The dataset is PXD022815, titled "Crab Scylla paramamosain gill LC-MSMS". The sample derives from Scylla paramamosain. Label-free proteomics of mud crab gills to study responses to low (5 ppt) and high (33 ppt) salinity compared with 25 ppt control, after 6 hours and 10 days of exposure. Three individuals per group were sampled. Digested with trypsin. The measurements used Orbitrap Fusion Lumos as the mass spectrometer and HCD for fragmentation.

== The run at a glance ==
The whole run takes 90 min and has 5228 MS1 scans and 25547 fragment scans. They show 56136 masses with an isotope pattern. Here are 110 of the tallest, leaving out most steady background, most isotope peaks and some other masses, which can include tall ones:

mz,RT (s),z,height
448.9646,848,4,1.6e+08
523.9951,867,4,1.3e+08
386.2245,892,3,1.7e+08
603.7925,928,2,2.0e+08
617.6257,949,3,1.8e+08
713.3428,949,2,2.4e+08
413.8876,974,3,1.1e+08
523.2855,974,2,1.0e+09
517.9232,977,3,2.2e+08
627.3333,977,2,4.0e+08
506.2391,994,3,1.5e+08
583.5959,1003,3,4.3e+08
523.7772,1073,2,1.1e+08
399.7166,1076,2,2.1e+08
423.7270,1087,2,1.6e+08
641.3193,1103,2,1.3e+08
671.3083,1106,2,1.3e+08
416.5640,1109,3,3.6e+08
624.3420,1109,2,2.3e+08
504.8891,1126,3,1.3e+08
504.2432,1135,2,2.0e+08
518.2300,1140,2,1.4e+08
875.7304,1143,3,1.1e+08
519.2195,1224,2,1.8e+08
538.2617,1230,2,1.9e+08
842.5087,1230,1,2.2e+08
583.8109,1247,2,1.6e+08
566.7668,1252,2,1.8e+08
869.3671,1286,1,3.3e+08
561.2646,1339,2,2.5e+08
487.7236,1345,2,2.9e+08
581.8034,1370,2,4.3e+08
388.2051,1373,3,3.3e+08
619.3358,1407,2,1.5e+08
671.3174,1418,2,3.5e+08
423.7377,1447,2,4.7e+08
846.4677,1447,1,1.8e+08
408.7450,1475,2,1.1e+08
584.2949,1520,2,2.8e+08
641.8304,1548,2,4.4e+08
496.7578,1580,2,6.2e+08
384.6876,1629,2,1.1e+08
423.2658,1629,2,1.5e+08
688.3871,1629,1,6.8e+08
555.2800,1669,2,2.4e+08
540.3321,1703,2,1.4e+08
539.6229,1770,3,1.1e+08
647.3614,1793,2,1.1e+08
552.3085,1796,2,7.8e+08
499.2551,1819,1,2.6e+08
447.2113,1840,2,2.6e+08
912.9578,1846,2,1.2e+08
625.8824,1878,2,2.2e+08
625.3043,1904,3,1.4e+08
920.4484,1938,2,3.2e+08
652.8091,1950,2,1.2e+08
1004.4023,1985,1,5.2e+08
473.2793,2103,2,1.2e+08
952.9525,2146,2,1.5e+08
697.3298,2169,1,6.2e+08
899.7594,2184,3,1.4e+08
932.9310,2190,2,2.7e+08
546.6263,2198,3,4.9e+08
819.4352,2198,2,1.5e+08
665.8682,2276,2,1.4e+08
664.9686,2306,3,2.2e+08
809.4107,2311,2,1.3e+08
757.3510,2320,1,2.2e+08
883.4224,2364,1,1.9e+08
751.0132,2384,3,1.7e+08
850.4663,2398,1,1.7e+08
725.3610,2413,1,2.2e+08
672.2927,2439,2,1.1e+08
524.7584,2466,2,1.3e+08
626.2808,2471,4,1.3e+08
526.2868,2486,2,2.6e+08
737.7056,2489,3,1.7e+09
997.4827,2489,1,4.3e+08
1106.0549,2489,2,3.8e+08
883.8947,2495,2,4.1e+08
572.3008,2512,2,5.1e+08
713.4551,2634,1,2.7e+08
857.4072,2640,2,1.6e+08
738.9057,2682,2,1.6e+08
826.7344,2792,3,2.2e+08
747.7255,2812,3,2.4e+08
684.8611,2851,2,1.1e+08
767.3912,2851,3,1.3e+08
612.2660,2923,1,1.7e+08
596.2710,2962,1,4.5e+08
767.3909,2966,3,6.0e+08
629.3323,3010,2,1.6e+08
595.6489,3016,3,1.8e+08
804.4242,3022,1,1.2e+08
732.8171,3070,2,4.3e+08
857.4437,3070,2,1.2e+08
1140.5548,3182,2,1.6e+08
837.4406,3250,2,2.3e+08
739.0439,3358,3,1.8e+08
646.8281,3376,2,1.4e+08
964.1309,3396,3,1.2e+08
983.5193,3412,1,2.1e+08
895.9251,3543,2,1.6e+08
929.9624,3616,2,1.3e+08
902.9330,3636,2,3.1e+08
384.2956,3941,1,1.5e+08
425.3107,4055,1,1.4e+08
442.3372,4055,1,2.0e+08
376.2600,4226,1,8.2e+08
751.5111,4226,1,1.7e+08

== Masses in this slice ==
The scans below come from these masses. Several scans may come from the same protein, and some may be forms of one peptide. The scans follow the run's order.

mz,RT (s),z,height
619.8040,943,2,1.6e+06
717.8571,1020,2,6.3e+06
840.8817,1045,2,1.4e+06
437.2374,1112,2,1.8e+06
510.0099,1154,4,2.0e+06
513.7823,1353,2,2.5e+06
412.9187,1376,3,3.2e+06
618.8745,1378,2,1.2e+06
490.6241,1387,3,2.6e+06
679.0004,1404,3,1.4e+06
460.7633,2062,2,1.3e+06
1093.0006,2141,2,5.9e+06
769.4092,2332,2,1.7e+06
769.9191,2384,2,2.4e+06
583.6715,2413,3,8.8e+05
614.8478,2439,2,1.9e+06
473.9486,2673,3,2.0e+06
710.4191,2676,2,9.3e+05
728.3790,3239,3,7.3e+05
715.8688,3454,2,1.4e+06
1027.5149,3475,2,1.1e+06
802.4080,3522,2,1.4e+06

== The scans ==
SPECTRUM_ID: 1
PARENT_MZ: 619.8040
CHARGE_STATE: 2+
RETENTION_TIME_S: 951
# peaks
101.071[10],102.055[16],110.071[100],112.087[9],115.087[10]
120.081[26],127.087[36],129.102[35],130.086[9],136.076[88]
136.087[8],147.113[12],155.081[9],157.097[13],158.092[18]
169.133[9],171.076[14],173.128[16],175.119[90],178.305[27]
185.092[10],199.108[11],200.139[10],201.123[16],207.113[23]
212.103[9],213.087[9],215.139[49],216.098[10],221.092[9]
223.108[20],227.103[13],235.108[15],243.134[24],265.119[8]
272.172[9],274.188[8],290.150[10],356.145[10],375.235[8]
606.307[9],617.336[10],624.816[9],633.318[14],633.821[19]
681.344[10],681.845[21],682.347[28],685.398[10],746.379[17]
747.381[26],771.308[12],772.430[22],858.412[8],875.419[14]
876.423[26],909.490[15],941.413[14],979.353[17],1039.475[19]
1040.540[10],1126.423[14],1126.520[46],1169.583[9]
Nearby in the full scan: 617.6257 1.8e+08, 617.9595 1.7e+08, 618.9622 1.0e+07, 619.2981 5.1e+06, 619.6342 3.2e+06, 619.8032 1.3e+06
Peak annotations:
  101.071 imm. Q
  102.055 imm. E
  112.087 imm. R-NH3
  136.076 imm. Y
  158.092 y1-NH3
  173.128 a2
  175.119 y1
  201.123 b2
  274.188 y2
  617.336 y5
  746.379 y6
  875.419 y7
Match: ISYEENTQVR [99%]
Source protein: Vitellogenin (O3P69_000864, A0AAW0UV35)

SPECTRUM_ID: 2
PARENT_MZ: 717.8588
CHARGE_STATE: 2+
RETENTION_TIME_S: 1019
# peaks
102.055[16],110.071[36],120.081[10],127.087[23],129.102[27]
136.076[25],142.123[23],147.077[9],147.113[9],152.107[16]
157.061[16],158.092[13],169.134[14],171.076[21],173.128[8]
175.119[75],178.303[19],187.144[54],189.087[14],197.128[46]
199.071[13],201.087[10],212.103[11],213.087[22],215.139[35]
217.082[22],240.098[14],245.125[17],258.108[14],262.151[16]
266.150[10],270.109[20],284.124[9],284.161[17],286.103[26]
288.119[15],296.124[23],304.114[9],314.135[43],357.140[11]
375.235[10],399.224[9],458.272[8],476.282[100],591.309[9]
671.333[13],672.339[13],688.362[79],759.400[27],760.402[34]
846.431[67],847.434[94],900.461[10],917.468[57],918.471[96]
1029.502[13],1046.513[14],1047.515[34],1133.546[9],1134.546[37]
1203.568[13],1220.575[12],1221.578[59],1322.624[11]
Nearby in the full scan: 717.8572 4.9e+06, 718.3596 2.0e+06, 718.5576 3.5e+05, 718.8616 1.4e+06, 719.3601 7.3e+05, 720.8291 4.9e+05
Peak annotations:
  102.055 imm. E
  158.092 y1-NH3
  171.076 TS-H2O internal
  175.119 y1
  187.144 a2
  189.087 TS internal
  197.128 b2-H2O
  199.071 SE-H2O internal
  201.087 EA internal
  213.087 PD internal
  215.139 b2
  217.082 SE internal
  245.125 y2-NH3
  262.151 y2
  270.109 SEA-H2O internal
  284.124 APD internal
  284.161 b3-H2O
  286.103 SSE-H2O internal
  288.119 SEA internal
  296.124 PDT-H2O internal
  304.114 SSE internal
  314.135 PDT internal
  375.235 y3
  458.272 y4-H2O
  476.282 y4
  591.309 y5
  671.333 y6-NH3
  688.362 y6
  759.400 y7
  846.431 y8
  917.468 y9
  1046.513 y10
  1133.546 y11
  1220.575 y12
Match: LTSSEASAPDTISR [99%]
Source protein: Vitellogenin (O3P69_000864, A0AAW0UV35)

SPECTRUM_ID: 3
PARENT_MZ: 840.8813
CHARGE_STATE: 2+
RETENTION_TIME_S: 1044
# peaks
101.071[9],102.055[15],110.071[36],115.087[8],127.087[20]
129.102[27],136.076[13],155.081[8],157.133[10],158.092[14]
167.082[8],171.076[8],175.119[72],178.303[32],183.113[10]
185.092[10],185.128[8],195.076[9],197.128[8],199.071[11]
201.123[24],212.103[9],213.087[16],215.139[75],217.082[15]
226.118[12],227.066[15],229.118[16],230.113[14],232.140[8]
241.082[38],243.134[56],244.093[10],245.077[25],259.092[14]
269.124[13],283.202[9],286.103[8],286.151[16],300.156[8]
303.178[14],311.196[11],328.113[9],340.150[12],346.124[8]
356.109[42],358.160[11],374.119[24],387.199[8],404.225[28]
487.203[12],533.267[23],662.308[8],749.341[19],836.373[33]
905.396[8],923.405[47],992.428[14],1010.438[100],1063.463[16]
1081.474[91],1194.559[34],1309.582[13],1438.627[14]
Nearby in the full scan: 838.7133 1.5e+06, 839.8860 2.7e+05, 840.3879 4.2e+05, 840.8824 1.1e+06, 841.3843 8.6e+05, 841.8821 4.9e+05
Peak annotations:
  101.071 imm. Q
  102.055 imm. E
  157.133 LA-CO internal
  158.092 y1-NH3
  175.119 y1
  185.128 LA internal
  199.071 SE-H2O internal
  201.123 DL-CO internal
  212.103 TQ-H2O internal
  215.139 a2
  217.082 SE internal
  227.066 ED-H2O internal
  229.118 DL internal
  230.113 TQ internal
  241.082 EE-H2O internal
  243.134 b2
  245.077 ED internal
  259.092 EE internal
  286.151 y2-NH3
  300.156 DLA internal
  303.178 y2
  328.113 SEE-H2O internal
  340.150 EDL-H2O internal
  346.124 SEE internal
  356.109 EED-H2O internal
  358.160 EDL internal
  374.119 EED internal
  387.199 y3-NH3
  404.225 y3
  487.203 b4
  533.267 y4
  662.308 y5
  749.341 y6
  836.373 y7
  905.396 y8-H2O
  923.405 y8
  992.428 y9-H2O
  1010.438 y9
  1063.463 y10-H2O
  1081.474 y10
  1194.559 y11
  1309.582 y12
  1438.627 y13
Match: IEEDLASSSSEETQR [99%]
Source protein: Vitellogenin (O3P69_000864, A0AAW0UV35)

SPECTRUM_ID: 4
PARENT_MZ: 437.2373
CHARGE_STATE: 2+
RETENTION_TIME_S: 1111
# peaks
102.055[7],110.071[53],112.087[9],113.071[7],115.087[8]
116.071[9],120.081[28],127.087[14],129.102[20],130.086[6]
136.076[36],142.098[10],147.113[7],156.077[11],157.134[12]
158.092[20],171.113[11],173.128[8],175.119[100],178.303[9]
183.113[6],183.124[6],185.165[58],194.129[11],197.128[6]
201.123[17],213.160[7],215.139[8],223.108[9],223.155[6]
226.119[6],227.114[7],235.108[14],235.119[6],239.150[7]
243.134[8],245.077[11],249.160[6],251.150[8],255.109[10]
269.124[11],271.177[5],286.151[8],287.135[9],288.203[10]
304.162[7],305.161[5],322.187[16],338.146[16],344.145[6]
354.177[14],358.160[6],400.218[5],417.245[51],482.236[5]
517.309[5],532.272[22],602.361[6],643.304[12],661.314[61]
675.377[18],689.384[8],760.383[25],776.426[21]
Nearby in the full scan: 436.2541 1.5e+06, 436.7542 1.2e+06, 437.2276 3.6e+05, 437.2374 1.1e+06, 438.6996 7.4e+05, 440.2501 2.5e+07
Peak annotations:
  102.055 imm. E
  112.087 imm. R-NH3
  158.092 y1-NH3
  175.119 y1
  185.165 a2
  213.160 b2
  215.139 LE-CO internal
  243.134 LE internal
  245.077 ED internal
  286.151 y2-H2O
  287.135 y2-NH3
  304.162 y2
  344.145 VED internal
  358.160 EDL internal
  400.218 y3-NH3
  417.245 y3
  532.272 y4
  643.304 y5-H2O
  661.314 y5
  760.383 y6
Match: LVEDLER [95%]
Source protein: Vitellogenin (O3P69_000864, A0AAW0UV35)

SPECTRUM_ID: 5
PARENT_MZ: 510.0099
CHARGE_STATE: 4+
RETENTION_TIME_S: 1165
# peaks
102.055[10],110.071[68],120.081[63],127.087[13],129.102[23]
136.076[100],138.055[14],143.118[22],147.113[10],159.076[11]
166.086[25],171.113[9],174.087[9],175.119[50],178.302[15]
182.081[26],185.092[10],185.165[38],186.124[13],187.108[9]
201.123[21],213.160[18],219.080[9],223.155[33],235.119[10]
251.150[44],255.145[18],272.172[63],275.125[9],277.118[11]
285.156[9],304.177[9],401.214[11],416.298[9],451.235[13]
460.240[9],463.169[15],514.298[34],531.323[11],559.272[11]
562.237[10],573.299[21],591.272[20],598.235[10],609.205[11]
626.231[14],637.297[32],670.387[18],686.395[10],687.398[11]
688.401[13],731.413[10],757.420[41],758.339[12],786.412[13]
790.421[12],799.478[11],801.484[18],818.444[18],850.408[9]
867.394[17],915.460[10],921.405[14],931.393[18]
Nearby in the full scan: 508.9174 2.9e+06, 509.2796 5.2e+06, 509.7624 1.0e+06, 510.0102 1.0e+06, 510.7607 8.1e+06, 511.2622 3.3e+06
Peak annotations:
  102.055 imm. E
  110.071 imm. H
  175.119 y1
  223.155 a2
  251.150 b2
  255.145 y2-NH3
  272.172 y2
  304.177 b3-H2O
  401.214 y3
  451.235 b9-H2O^2
  460.240 b9^2
  514.298 y4
  591.272 b11^2
  670.387 y6
  757.420 y7
Match: HLAGEGRPTM[Oxidation]DVSGVIEPR [98%]
Source protein: Vitellogenin (O3P69_000864, A0AAW0UV35)

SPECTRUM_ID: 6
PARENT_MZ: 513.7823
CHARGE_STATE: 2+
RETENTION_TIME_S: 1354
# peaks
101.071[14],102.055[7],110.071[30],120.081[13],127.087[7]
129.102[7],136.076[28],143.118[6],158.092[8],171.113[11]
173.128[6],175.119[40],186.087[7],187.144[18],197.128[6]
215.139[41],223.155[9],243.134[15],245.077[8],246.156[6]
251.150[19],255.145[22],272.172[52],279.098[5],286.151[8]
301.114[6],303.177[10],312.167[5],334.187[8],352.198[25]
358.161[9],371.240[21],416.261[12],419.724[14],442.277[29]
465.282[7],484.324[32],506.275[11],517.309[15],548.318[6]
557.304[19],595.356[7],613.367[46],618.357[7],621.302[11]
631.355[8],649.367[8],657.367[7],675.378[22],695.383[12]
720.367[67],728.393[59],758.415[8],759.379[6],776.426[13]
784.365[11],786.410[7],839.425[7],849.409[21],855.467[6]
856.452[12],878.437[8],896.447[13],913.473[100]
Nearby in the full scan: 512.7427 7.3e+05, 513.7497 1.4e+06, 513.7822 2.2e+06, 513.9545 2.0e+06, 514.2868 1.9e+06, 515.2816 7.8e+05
Peak annotations:
  101.071 imm. Q
  102.055 imm. E
  143.118 a2
  158.092 y1-NH3
  171.113 b2
  175.119 y1
  186.087 GQ internal
  197.128 VP internal
  215.139 EL-CO internal
  243.134 EL internal
  245.077 DE internal
  255.145 y2-NH3
  272.172 y2
  301.114 GQD internal
  358.161 DEL internal
  371.240 y3
  419.724 y7-H2O^2
  484.324 y4
  595.356 y5-H2O
  613.367 y5
  728.393 y6
  839.425 y7-NH3
  856.452 y7
  896.447 y8-NH3
  913.473 y8
Match: IGQDELVPR [99%]
Source protein: Vitellogenin (O3P69_000864, A0AAW0UV35)

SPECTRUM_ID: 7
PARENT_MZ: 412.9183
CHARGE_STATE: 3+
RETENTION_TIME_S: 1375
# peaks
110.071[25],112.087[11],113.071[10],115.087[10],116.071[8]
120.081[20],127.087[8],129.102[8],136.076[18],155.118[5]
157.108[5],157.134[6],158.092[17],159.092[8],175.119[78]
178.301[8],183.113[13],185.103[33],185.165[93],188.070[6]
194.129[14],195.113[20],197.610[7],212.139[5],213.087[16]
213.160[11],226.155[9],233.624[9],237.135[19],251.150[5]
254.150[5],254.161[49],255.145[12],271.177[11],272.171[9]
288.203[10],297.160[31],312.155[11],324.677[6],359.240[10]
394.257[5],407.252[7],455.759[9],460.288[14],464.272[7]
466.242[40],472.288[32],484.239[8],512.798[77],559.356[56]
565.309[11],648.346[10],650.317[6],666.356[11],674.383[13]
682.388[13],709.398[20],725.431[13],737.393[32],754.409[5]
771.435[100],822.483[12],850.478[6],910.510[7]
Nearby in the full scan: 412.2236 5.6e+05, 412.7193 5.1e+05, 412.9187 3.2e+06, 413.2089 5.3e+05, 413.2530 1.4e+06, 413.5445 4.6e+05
Peak annotations:
  112.087 imm. R-NH3
  157.108 y1-H2O
  158.092 y1-NH3
  175.119 y1
  185.165 a2
  213.087 PD internal
  213.160 b2
  254.161 PR internal
  271.177 y2-NH3
  288.203 y2
  312.155 PDV internal
  359.240 y3
  455.759 y8-NH3^2
  460.288 y4
  464.272 y8^2
  466.242 PRPD internal
  484.239 PDVTA internal
  512.798 y9^2
  559.356 y5
  565.309 PRPDV internal
  666.356 PRPDVT internal
  674.383 y6
  754.409 y7-NH3
  771.435 y7
  910.510 y8-NH3
Match: LVPRPDVTAIR [99%]
Source protein: Vitellogenin (O3P69_000864, A0AAW0UV35)

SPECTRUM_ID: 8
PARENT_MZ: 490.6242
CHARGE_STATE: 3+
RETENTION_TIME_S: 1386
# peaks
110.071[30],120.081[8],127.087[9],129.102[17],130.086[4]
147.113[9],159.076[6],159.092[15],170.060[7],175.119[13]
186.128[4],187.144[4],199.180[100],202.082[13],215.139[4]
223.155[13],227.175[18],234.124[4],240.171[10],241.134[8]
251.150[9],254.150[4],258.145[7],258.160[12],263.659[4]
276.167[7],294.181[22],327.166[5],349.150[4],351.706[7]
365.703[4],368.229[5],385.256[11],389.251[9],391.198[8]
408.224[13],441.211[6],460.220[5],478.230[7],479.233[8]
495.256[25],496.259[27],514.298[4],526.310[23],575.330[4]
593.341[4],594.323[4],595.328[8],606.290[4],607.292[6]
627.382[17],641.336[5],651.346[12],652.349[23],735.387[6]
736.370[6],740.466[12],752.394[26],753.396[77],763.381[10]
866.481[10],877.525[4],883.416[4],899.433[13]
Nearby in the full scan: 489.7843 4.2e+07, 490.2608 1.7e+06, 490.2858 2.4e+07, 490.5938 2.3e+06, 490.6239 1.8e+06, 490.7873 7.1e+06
Peak annotations:
  110.071 imm. H
  175.119 y1
  223.155 a2
  251.150 b2
  365.703 b6^2
  368.229 y3-NH3
  385.256 y3
  514.298 y4
  575.330 b5-H2O
  593.341 b5
  627.382 y5
  740.466 y6
  877.525 y7
Match: HILQTHIIEPIR [98%]
Source protein: Vitellogenin (O3P69_000864, A0AAW0UV35)

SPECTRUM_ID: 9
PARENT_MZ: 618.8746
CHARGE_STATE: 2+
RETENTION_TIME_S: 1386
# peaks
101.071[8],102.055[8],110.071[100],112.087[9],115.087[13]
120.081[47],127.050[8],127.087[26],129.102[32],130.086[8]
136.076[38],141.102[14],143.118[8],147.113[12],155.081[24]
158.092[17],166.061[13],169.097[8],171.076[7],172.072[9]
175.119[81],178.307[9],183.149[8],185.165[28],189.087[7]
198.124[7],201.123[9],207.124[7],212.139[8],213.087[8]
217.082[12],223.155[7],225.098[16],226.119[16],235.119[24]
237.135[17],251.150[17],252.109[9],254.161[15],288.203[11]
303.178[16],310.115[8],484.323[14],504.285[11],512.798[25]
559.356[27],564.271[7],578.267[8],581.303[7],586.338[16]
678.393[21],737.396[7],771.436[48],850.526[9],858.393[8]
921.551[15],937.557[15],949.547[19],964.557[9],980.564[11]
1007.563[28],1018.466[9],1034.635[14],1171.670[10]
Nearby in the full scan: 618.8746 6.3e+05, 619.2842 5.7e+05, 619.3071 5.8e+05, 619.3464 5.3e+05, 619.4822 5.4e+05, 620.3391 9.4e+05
The same neutral mass as scan 7, at another charge and at about the same time. Recurring here: that scan's y1, y2, y5, y7 and y9^2.
Peak annotations:
  112.087 imm. R-NH3
  158.092 y1-NH3
  175.119 y1
  185.165 a2
  288.203 y2
  504.285 y9-NH3^2
  512.798 y9^2
  559.356 y5
  678.393 b6
  771.436 y7
  921.551 a9
  949.547 b9
  1007.563 y9-NH3
Match: LVPRPDVTAIR [99%]
Source protein: Vitellogenin (O3P69_000864, A0AAW0UV35)

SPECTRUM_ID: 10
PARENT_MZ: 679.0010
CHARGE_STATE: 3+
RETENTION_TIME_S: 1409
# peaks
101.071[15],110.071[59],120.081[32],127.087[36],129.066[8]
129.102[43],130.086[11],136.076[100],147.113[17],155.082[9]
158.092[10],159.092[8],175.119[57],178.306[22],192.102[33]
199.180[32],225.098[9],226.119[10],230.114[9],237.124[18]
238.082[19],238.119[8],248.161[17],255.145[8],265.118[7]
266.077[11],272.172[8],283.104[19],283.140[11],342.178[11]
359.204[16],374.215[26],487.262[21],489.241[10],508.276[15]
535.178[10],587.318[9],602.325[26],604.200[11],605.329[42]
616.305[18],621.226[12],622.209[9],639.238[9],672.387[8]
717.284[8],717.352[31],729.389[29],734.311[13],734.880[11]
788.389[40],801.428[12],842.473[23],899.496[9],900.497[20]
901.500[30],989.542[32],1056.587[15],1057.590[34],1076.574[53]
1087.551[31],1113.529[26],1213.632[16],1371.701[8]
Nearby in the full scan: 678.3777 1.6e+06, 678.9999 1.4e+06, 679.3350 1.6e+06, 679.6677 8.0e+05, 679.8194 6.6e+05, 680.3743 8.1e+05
Peak annotations:
  101.071 imm. Q
  110.071 imm. H
  120.081 imm. F
  136.076 imm. Y
  158.092 y1-NH3
  175.119 y1
  237.124 a2
  265.118 b2
  342.178 y3-NH3
  359.204 y3
  487.262 y4
  616.305 y5
  729.389 y6
  734.880 y13^2
  842.473 y7
  989.542 y8
  1076.574 y9
  1213.632 y10
  1371.701 y12
Match: YTQSSPGTHSFIIEQPSR [98%]
Source protein: Vitellogenin (O3P69_000864, A0AAW0UV35)

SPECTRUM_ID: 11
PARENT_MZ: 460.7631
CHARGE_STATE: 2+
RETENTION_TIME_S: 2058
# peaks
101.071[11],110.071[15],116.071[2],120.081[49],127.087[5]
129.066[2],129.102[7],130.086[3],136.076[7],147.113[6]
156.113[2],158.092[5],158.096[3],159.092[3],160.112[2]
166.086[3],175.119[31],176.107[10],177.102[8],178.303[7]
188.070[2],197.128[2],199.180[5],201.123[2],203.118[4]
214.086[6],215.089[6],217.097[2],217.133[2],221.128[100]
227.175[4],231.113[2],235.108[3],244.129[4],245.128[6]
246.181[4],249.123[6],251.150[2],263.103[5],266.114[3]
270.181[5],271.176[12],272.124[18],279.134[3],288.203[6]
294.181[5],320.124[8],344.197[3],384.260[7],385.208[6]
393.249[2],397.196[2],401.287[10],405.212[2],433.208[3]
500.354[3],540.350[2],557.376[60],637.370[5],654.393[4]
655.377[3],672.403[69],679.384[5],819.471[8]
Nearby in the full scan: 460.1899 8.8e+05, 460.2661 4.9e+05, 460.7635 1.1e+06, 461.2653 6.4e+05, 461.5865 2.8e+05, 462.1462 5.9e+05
Peak annotations:
  120.081 imm. F
  158.092 y1-NH3
  175.119 y1
  199.180 LL-CO internal
  221.128 a2
  227.175 LL internal
  231.113 b2-H2O
  235.108 FD-CO internal
  249.123 b2
  263.103 FD internal
  270.181 GVL internal
  271.176 y2-NH3
  272.124 DGV internal
  288.203 y2
  320.124 FDG internal
  384.260 y3-NH3
  385.208 DGVL internal
  401.287 y3
  500.354 y4
  540.350 y5-NH3
  557.376 y5
  654.393 y6-H2O
  655.377 y6-NH3
  672.403 y6
  819.471 y7
Match: TFDGVLLR [99%]
Source protein: Vitellogenin (O3P69_000864, A0AAW0UV35)

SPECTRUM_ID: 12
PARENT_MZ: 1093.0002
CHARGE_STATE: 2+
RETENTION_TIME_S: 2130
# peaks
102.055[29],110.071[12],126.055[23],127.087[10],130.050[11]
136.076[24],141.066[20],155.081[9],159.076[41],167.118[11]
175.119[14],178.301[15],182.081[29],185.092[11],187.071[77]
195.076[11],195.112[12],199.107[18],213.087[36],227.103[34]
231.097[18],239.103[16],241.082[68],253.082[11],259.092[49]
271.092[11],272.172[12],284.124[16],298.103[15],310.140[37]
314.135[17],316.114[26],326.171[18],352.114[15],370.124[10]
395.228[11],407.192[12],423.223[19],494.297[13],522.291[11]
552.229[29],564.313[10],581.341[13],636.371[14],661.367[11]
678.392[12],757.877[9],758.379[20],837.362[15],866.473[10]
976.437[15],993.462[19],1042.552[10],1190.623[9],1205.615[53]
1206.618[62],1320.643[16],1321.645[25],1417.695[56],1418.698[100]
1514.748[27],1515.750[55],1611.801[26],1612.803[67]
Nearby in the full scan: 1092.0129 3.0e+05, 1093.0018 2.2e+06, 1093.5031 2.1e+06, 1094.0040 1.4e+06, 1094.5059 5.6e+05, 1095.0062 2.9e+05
Peak annotations: no ion series assigned
Match: unknown

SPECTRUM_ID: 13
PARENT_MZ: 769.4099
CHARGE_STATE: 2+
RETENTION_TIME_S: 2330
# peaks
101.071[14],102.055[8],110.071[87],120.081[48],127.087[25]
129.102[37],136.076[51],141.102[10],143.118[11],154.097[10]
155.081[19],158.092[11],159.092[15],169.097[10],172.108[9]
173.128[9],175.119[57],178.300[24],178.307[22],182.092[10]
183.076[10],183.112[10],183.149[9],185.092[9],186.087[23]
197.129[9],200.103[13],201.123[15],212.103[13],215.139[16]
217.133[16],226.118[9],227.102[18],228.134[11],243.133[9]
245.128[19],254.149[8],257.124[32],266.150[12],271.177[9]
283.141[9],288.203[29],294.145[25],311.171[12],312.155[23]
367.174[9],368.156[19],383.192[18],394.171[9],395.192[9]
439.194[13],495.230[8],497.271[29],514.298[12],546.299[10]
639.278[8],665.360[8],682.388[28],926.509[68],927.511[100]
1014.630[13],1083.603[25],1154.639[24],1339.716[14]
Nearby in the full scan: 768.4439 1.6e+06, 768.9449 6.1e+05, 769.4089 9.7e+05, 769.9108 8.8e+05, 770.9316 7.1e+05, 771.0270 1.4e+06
Peak annotations:
  101.071 a1
  102.055 imm. E
  120.081 imm. F
  158.092 y1-NH3
  172.108 a2
  175.119 y1
  182.092 b2-H2O
  183.076 b2-NH3
  200.103 b2
  228.134 AGV internal
  254.149 GVP internal
  257.124 b3
  266.150 PAP internal
  271.177 y2-NH3
  288.203 y2
  367.174 b4-H2O
  368.156 b4-NH3
  395.192 PAPE internal
  439.194 b5-NH3
  495.230 b6-H2O
  497.271 y4-NH3
  514.298 y4
  665.360 y6-NH3
  682.388 y6
  926.509 y8
Match: QAGQAGVPFPAPEIR [99%]
Source protein: Vitellogenin (O3P69_000864, A0AAW0UV35)

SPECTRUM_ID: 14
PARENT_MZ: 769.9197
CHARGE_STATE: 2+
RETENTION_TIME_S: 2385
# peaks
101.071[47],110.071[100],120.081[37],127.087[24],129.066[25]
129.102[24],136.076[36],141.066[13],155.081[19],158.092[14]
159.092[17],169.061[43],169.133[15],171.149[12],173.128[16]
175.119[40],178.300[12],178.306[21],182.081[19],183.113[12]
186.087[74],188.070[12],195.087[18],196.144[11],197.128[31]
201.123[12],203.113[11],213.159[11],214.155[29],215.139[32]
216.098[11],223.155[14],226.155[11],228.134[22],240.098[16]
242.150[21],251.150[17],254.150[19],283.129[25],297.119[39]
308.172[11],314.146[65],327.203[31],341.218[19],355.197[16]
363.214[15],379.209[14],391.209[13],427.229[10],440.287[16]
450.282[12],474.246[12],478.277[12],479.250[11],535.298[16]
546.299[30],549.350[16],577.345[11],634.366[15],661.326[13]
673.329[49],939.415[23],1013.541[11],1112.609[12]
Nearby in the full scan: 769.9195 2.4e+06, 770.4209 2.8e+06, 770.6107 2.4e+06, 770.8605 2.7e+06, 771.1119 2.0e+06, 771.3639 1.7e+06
Peak annotations:
  101.071 imm. Q
  110.071 imm. H
  136.076 imm. Y
  158.092 a2
  169.061 b2-NH3
  182.081 y1
  186.087 b2
  254.150 GPV internal
  283.129 y2
  297.119 b3-NH3
  308.172 LHG internal
  314.146 b3
  327.203 VVQ internal
  341.218 QIV internal
  355.197 GPVT internal
  379.209 QLH internal
  391.209 HGPV internal
  427.229 b4
  440.287 QIVV internal
  478.277 VQLH internal
  479.250 y4
  673.329 y6
  1013.541 y9
  1112.609 y10
Match: GQQIVVQLHGPVTY [99%]
Source protein: Vitellogenin (O3P69_000864, A0AAW0UV35)

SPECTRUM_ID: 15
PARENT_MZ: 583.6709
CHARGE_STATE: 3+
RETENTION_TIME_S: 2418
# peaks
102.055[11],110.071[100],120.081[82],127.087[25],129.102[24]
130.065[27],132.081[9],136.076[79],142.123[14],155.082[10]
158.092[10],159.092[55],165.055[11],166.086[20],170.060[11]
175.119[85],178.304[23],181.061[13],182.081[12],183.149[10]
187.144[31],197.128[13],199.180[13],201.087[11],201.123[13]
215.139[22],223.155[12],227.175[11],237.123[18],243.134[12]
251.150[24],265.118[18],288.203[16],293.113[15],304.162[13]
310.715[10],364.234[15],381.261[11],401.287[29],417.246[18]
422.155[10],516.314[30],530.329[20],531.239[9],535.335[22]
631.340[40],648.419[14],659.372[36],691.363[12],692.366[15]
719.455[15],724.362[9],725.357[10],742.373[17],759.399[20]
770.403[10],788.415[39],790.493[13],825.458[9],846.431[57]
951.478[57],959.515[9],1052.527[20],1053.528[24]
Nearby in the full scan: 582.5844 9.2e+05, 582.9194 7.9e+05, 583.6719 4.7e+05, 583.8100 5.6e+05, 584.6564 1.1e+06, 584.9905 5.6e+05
Peak annotations:
  110.071 imm. H
  158.092 y1-NH3
  175.119 y1
  199.180 a2
  227.175 b2
  288.203 y2
  364.234 b3
  401.287 y3
  516.314 y4
  535.335 b4
  631.340 y5
  648.419 b5
  719.455 b6
  742.373 y6-NH3
  759.399 y6
  790.493 b7
  846.431 y7
  959.515 y8
Match: IIHK[Carbamyl]IAALSQDDILR [90%]
Source protein: Vitellogenin (O3P69_000864, A0AAW0UV35)

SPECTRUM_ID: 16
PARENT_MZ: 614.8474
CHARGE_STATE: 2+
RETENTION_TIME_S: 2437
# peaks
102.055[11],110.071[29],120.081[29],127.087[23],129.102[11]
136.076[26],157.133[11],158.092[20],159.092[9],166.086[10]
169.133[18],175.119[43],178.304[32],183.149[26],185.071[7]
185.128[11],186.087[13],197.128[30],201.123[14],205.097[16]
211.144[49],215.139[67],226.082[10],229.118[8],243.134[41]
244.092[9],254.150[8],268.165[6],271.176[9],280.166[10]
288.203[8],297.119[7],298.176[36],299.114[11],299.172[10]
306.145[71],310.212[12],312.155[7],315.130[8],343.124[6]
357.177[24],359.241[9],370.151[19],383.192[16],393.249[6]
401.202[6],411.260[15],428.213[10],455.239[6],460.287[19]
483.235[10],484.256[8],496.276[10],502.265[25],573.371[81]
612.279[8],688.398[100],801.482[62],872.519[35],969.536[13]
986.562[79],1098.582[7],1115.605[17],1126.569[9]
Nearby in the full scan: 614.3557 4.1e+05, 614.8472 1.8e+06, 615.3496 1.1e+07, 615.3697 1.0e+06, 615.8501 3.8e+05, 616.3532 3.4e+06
Peak annotations:
  102.055 imm. E
  157.133 AI-CO internal
  158.092 y1-NH3
  175.119 y1
  185.128 AI internal
  186.087 NA internal
  201.123 ID-CO internal
  215.139 a2
  226.082 EN-H2O internal
  229.118 ID internal
  243.134 b2
  244.092 EN internal
  271.176 y2-NH3
  288.203 y2
  297.119 ENA-H2O internal
  299.172 NAI internal
  315.130 ENA internal
  357.177 b3
  359.241 y3
  401.202 DLTA internal
  428.213 b4
  460.287 y4
  573.371 y5
  688.398 y6
  801.482 y7
  872.519 y8
  969.536 y9-NH3
  986.562 y9
  1098.582 y10-NH3
  1115.605 y10
Match: LENAIDLTAIR [99%]
Source protein: Vitellogenin (O3P69_000864, A0AAW0UV35)

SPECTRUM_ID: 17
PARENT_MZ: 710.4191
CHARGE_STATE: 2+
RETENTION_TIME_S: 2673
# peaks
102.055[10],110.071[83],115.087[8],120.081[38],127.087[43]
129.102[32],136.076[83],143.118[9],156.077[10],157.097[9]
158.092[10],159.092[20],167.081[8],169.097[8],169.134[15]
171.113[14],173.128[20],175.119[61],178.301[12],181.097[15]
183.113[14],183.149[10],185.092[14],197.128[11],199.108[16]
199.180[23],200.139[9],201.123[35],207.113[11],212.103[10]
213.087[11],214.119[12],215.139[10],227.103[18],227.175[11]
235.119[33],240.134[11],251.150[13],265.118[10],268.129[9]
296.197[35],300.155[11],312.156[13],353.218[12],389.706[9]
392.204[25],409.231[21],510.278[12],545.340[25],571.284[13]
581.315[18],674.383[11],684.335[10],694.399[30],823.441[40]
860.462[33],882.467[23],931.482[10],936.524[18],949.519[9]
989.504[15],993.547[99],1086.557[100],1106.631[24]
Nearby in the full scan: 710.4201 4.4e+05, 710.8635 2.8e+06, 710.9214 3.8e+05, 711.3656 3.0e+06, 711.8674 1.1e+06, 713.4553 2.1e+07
Peak annotations:
  102.055 imm. E
  110.071 imm. H
  158.092 y1-NH3
  173.128 a2
  175.119 y1
  183.113 b2-H2O
  201.123 b2
  296.197 b3-H2O
  300.155 GIE internal
  392.204 y3-NH3
  409.231 y3
  510.278 y4
  581.315 y5
  694.399 y6
  823.441 y7
  936.524 y8
  993.547 y9
  1106.631 y10
Match: ISLIGIELATPHR [99%]
Source protein: Vitellogenin (O3P69_000864, A0AAW0UV35)

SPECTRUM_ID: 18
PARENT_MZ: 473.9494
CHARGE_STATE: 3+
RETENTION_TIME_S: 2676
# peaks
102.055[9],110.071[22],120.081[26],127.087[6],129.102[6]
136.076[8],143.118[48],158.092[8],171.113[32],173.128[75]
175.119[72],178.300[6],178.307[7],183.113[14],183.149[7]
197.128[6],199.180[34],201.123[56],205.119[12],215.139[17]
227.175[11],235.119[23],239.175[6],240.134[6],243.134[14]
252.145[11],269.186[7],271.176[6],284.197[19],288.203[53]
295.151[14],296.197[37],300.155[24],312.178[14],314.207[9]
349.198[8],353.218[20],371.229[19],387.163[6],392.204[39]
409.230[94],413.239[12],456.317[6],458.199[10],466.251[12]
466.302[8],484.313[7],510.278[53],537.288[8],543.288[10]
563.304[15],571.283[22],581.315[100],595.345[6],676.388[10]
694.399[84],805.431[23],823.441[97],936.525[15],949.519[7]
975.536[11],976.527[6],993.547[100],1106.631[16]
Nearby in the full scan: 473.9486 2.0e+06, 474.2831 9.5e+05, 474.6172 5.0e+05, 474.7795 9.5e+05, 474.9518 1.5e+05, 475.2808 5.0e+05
Same neutral mass as scan 17, in a different charge state and at about the same time. Shared peaks include that scan's y3, y4, y5, y6, y7, y8, y9 and y10.
Peak annotations:
  102.055 imm. E
  110.071 imm. H
  143.118 IG-CO internal
  158.092 y1-NH3
  171.113 IG internal
  173.128 a2
  175.119 y1
  183.113 b2-H2O
  199.180 LI-CO internal
  201.123 b2
  205.119 y3^2
  215.139 IE-CO internal
  227.175 LI internal
  235.119 PH internal
  243.134 IE internal
  284.197 LIG internal
  295.151 y2-NH3
  296.197 b3-H2O
  300.155 GIE internal
  312.178 y2
  314.207 b3
  371.229 SLIG internal
  392.204 y3-NH3
  409.230 y3
  413.239 IGIE internal
  456.317 a5
  466.302 b5-H2O
  484.313 b5
  510.278 y4
  563.304 y5-H2O
  581.315 y5
  676.388 y6-H2O
  694.399 y6
  805.431 y7-H2O
  823.441 y7
  936.525 y8
  975.536 y9-H2O
  976.527 y9-NH3
  993.547 y9
  1106.631 y10
Match: ISLIGIELATPHR [99%]
Source protein: Vitellogenin (O3P69_000864, A0AAW0UV35)

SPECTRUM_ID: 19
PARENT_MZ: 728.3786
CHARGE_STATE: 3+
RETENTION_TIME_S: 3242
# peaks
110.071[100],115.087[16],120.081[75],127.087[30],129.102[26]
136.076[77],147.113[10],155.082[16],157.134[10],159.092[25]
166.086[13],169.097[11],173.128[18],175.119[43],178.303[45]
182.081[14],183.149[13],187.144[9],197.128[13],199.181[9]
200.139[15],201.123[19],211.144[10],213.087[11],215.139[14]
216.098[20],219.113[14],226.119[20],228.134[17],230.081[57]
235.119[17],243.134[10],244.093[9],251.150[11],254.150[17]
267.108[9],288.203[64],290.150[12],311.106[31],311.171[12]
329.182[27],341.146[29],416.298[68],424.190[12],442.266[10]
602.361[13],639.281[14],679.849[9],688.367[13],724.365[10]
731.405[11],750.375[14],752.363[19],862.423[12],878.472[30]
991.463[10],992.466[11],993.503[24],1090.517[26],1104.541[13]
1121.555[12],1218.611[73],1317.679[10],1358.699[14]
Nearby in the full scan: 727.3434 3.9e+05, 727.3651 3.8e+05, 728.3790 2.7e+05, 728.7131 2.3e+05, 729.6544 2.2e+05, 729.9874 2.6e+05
Peak annotations:
  120.081 imm. F
  129.102 y1-H2O
  136.076 imm. Y
  147.113 y1
  200.139 y3-NH3^2
  311.106 b2
  311.171 LTN-H2O internal
  329.182 LTN internal
  341.146 PQD internal
  416.298 y3
  424.190 b3
  442.266 LTNI internal
  602.361 y5
  639.281 b5
  688.367 b6-CH4SO
  724.365 a6
  731.405 y6
  752.363 b6
  878.472 y7
  993.503 y8
  1104.541 y9-NH3
  1121.555 y9
  1218.611 y10
  1317.679 y11
Match: YM[Oxidation]LTNIIVPQDFEADLRK with an M+1 precursor [99%]
Source protein: Vitellogenin (O3P69_000864, A0AAW0UV35)

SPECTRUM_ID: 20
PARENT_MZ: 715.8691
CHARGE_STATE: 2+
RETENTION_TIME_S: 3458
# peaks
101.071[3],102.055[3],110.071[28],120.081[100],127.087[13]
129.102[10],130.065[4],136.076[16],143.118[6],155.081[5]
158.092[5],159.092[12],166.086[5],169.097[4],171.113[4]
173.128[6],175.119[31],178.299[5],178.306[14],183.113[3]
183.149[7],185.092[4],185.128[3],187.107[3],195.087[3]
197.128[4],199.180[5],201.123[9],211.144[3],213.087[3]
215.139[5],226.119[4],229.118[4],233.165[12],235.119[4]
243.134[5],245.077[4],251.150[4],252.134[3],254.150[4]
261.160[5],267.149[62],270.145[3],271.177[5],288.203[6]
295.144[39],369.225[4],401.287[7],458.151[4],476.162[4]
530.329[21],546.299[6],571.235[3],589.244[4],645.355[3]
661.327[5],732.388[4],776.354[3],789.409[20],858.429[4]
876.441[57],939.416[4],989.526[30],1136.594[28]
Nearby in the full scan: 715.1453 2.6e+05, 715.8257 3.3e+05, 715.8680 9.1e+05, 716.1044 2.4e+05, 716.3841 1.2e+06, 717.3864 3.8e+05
Peak annotations:
  102.055 imm. E
  120.081 imm. F
  158.092 y1-NH3
  173.128 LS-CO internal
  175.119 y1
  183.113 LS-H2O internal
  201.123 LS internal
  215.139 EI-CO internal
  233.165 FL-CO internal
  243.134 EI internal
  245.077 DE internal
  261.160 FL internal
  267.149 a2
  271.177 y2-NH3
  288.203 y2
  295.144 b2
  401.287 y3
  530.329 y4
  645.355 y5
  732.388 y6
  789.409 y7
  858.429 y8-H2O
  876.441 y8
  989.526 y9
  1136.594 y10
Match: FFFLSGSDEILR [99%]
Source protein: Profilin (D2DSN5)

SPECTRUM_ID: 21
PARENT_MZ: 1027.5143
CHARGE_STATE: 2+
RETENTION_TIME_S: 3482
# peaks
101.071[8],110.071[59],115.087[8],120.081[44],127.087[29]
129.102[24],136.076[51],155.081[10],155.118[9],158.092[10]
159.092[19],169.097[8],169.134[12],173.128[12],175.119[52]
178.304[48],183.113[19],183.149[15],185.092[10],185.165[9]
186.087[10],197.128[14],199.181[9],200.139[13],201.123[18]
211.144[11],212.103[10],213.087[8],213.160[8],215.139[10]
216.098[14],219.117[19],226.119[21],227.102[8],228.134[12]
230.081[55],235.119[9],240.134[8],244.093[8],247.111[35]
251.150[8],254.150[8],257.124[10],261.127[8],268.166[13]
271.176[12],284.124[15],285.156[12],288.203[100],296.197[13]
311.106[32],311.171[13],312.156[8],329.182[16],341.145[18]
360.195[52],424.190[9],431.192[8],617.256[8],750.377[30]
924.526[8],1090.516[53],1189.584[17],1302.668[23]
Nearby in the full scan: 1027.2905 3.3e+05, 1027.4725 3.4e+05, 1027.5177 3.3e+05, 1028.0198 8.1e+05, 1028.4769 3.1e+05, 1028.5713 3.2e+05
Peak annotations:
  101.071 imm. Q
  120.081 imm. F
  136.076 imm. Y
  158.092 y1-NH3
  175.119 y1
  271.176 y2-NH3
  288.203 y2
  311.106 b2
  311.171 LTN-H2O internal
  329.182 LTN internal
  341.145 PQD internal
  424.190 b3
  617.256 PQDFE internal
  750.377 y6
  1090.516 y9
  1189.584 y10
  1302.668 y11
Match: YM[Oxidation]LTNIIVPQDFEADLR [99%]
Source protein: Vitellogenin (O3P69_000864, A0AAW0UV35)

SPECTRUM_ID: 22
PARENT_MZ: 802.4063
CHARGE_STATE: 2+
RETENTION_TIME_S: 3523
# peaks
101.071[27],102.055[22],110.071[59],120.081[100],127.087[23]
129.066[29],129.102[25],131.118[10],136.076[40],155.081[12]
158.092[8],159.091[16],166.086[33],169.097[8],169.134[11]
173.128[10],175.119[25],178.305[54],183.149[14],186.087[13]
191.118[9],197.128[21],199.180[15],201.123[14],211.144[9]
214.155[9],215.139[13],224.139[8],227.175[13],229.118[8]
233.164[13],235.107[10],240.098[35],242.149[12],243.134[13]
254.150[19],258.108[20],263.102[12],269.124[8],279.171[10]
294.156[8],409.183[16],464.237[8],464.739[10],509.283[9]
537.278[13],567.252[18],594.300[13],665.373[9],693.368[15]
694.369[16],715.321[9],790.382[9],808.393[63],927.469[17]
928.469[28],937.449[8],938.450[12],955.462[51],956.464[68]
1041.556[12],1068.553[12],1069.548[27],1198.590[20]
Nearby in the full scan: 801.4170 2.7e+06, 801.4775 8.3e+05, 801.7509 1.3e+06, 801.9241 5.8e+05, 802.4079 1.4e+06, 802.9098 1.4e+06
Peak annotations:
  101.071 imm. Q
  102.055 imm. E
  110.071 imm. H
  120.081 imm. F
  166.086 y1
  214.155 a2
  224.139 b2-H2O
  242.149 b2
  279.171 y2
  294.156 HGV internal
  409.183 HGVD internal
  509.283 a5
  537.278 b5
  594.300 b6
  665.373 a7
  693.368 b7
  790.382 b8-H2O
  808.393 b8
  927.469 a9
  937.449 b9-H2O
  955.462 b9
  1068.553 b10
Match: LQGTHGVDFIEQLF [99%]
Source protein: Vitellogenin (O3P69_000864, A0AAW0UV35)

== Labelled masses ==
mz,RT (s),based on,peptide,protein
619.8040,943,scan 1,ISYEENTQVR,Vitellogenin (A0AAW0UV35)
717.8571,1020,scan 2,LTSSEASAPDTISR,Vitellogenin (A0AAW0UV35)
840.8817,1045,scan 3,IEEDLASSSSEETQR,Vitellogenin (A0AAW0UV35)
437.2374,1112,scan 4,LVEDLER,Vitellogenin (A0AAW0UV35)
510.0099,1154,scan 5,HLAGEGRPTM[Oxidation]DVSGVIEPR,Vitellogenin (A0AAW0UV35)
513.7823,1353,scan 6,IGQDELVPR,Vitellogenin (A0AAW0UV35)
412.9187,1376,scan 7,LVPRPDVTAIR,Vitellogenin (A0AAW0UV35)
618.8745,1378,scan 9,LVPRPDVTAIR,Vitellogenin (A0AAW0UV35)
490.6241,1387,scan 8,HILQTHIIEPIR,Vitellogenin (A0AAW0UV35)
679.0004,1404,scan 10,YTQSSPGTHSFIIEQPSR,Vitellogenin (A0AAW0UV35)
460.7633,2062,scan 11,TFDGVLLR,Vitellogenin (A0AAW0UV35)
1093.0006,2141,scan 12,no label,-
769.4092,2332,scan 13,QAGQAGVPFPAPEIR,Vitellogenin (A0AAW0UV35)
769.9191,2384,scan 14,GQQIVVQLHGPVTY,Vitellogenin (A0AAW0UV35)
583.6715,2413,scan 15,IIHK[Carbamyl]IAALSQDDILR,Vitellogenin (A0AAW0UV35)
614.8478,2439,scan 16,LENAIDLTAIR,Vitellogenin (A0AAW0UV35)
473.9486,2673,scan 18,ISLIGIELATPHR,Vitellogenin (A0AAW0UV35)
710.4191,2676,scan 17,ISLIGIELATPHR,Vitellogenin (A0AAW0UV35)
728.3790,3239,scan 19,YM[Oxidation]LTNIIVPQDFEADLRK with an M+1 precursor,Vitellogenin (A0AAW0UV35)
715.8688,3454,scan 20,FFFLSGSDEILR,Profilin (D2DSN5)
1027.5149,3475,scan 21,YM[Oxidation]LTNIIVPQDFEADLR,Vitellogenin (A0AAW0UV35)
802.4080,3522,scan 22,LQGTHGVDFIEQLF,Vitellogenin (A0AAW0UV35)

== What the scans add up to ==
- Scans 1, 2, 3, 4, 5, 6, 7, 8, 9, 10, 11, 13, 14, 15, 16, 17, 18, 19, 21 and 22: 18 peptides of Vitellogenin (O3P69_000864, A0AAW0UV35). These scans cover residues 260-282, 401-411, 461-475, 569-578, 601-618, 1184-1197, 1284-1297, 1627-1637, 1670-1687, 1851-1869, 1945-1957, 2001-2015, 2119-2125, 2130-2141, 2182-2196 and 2301-2308 of its 2524 residues.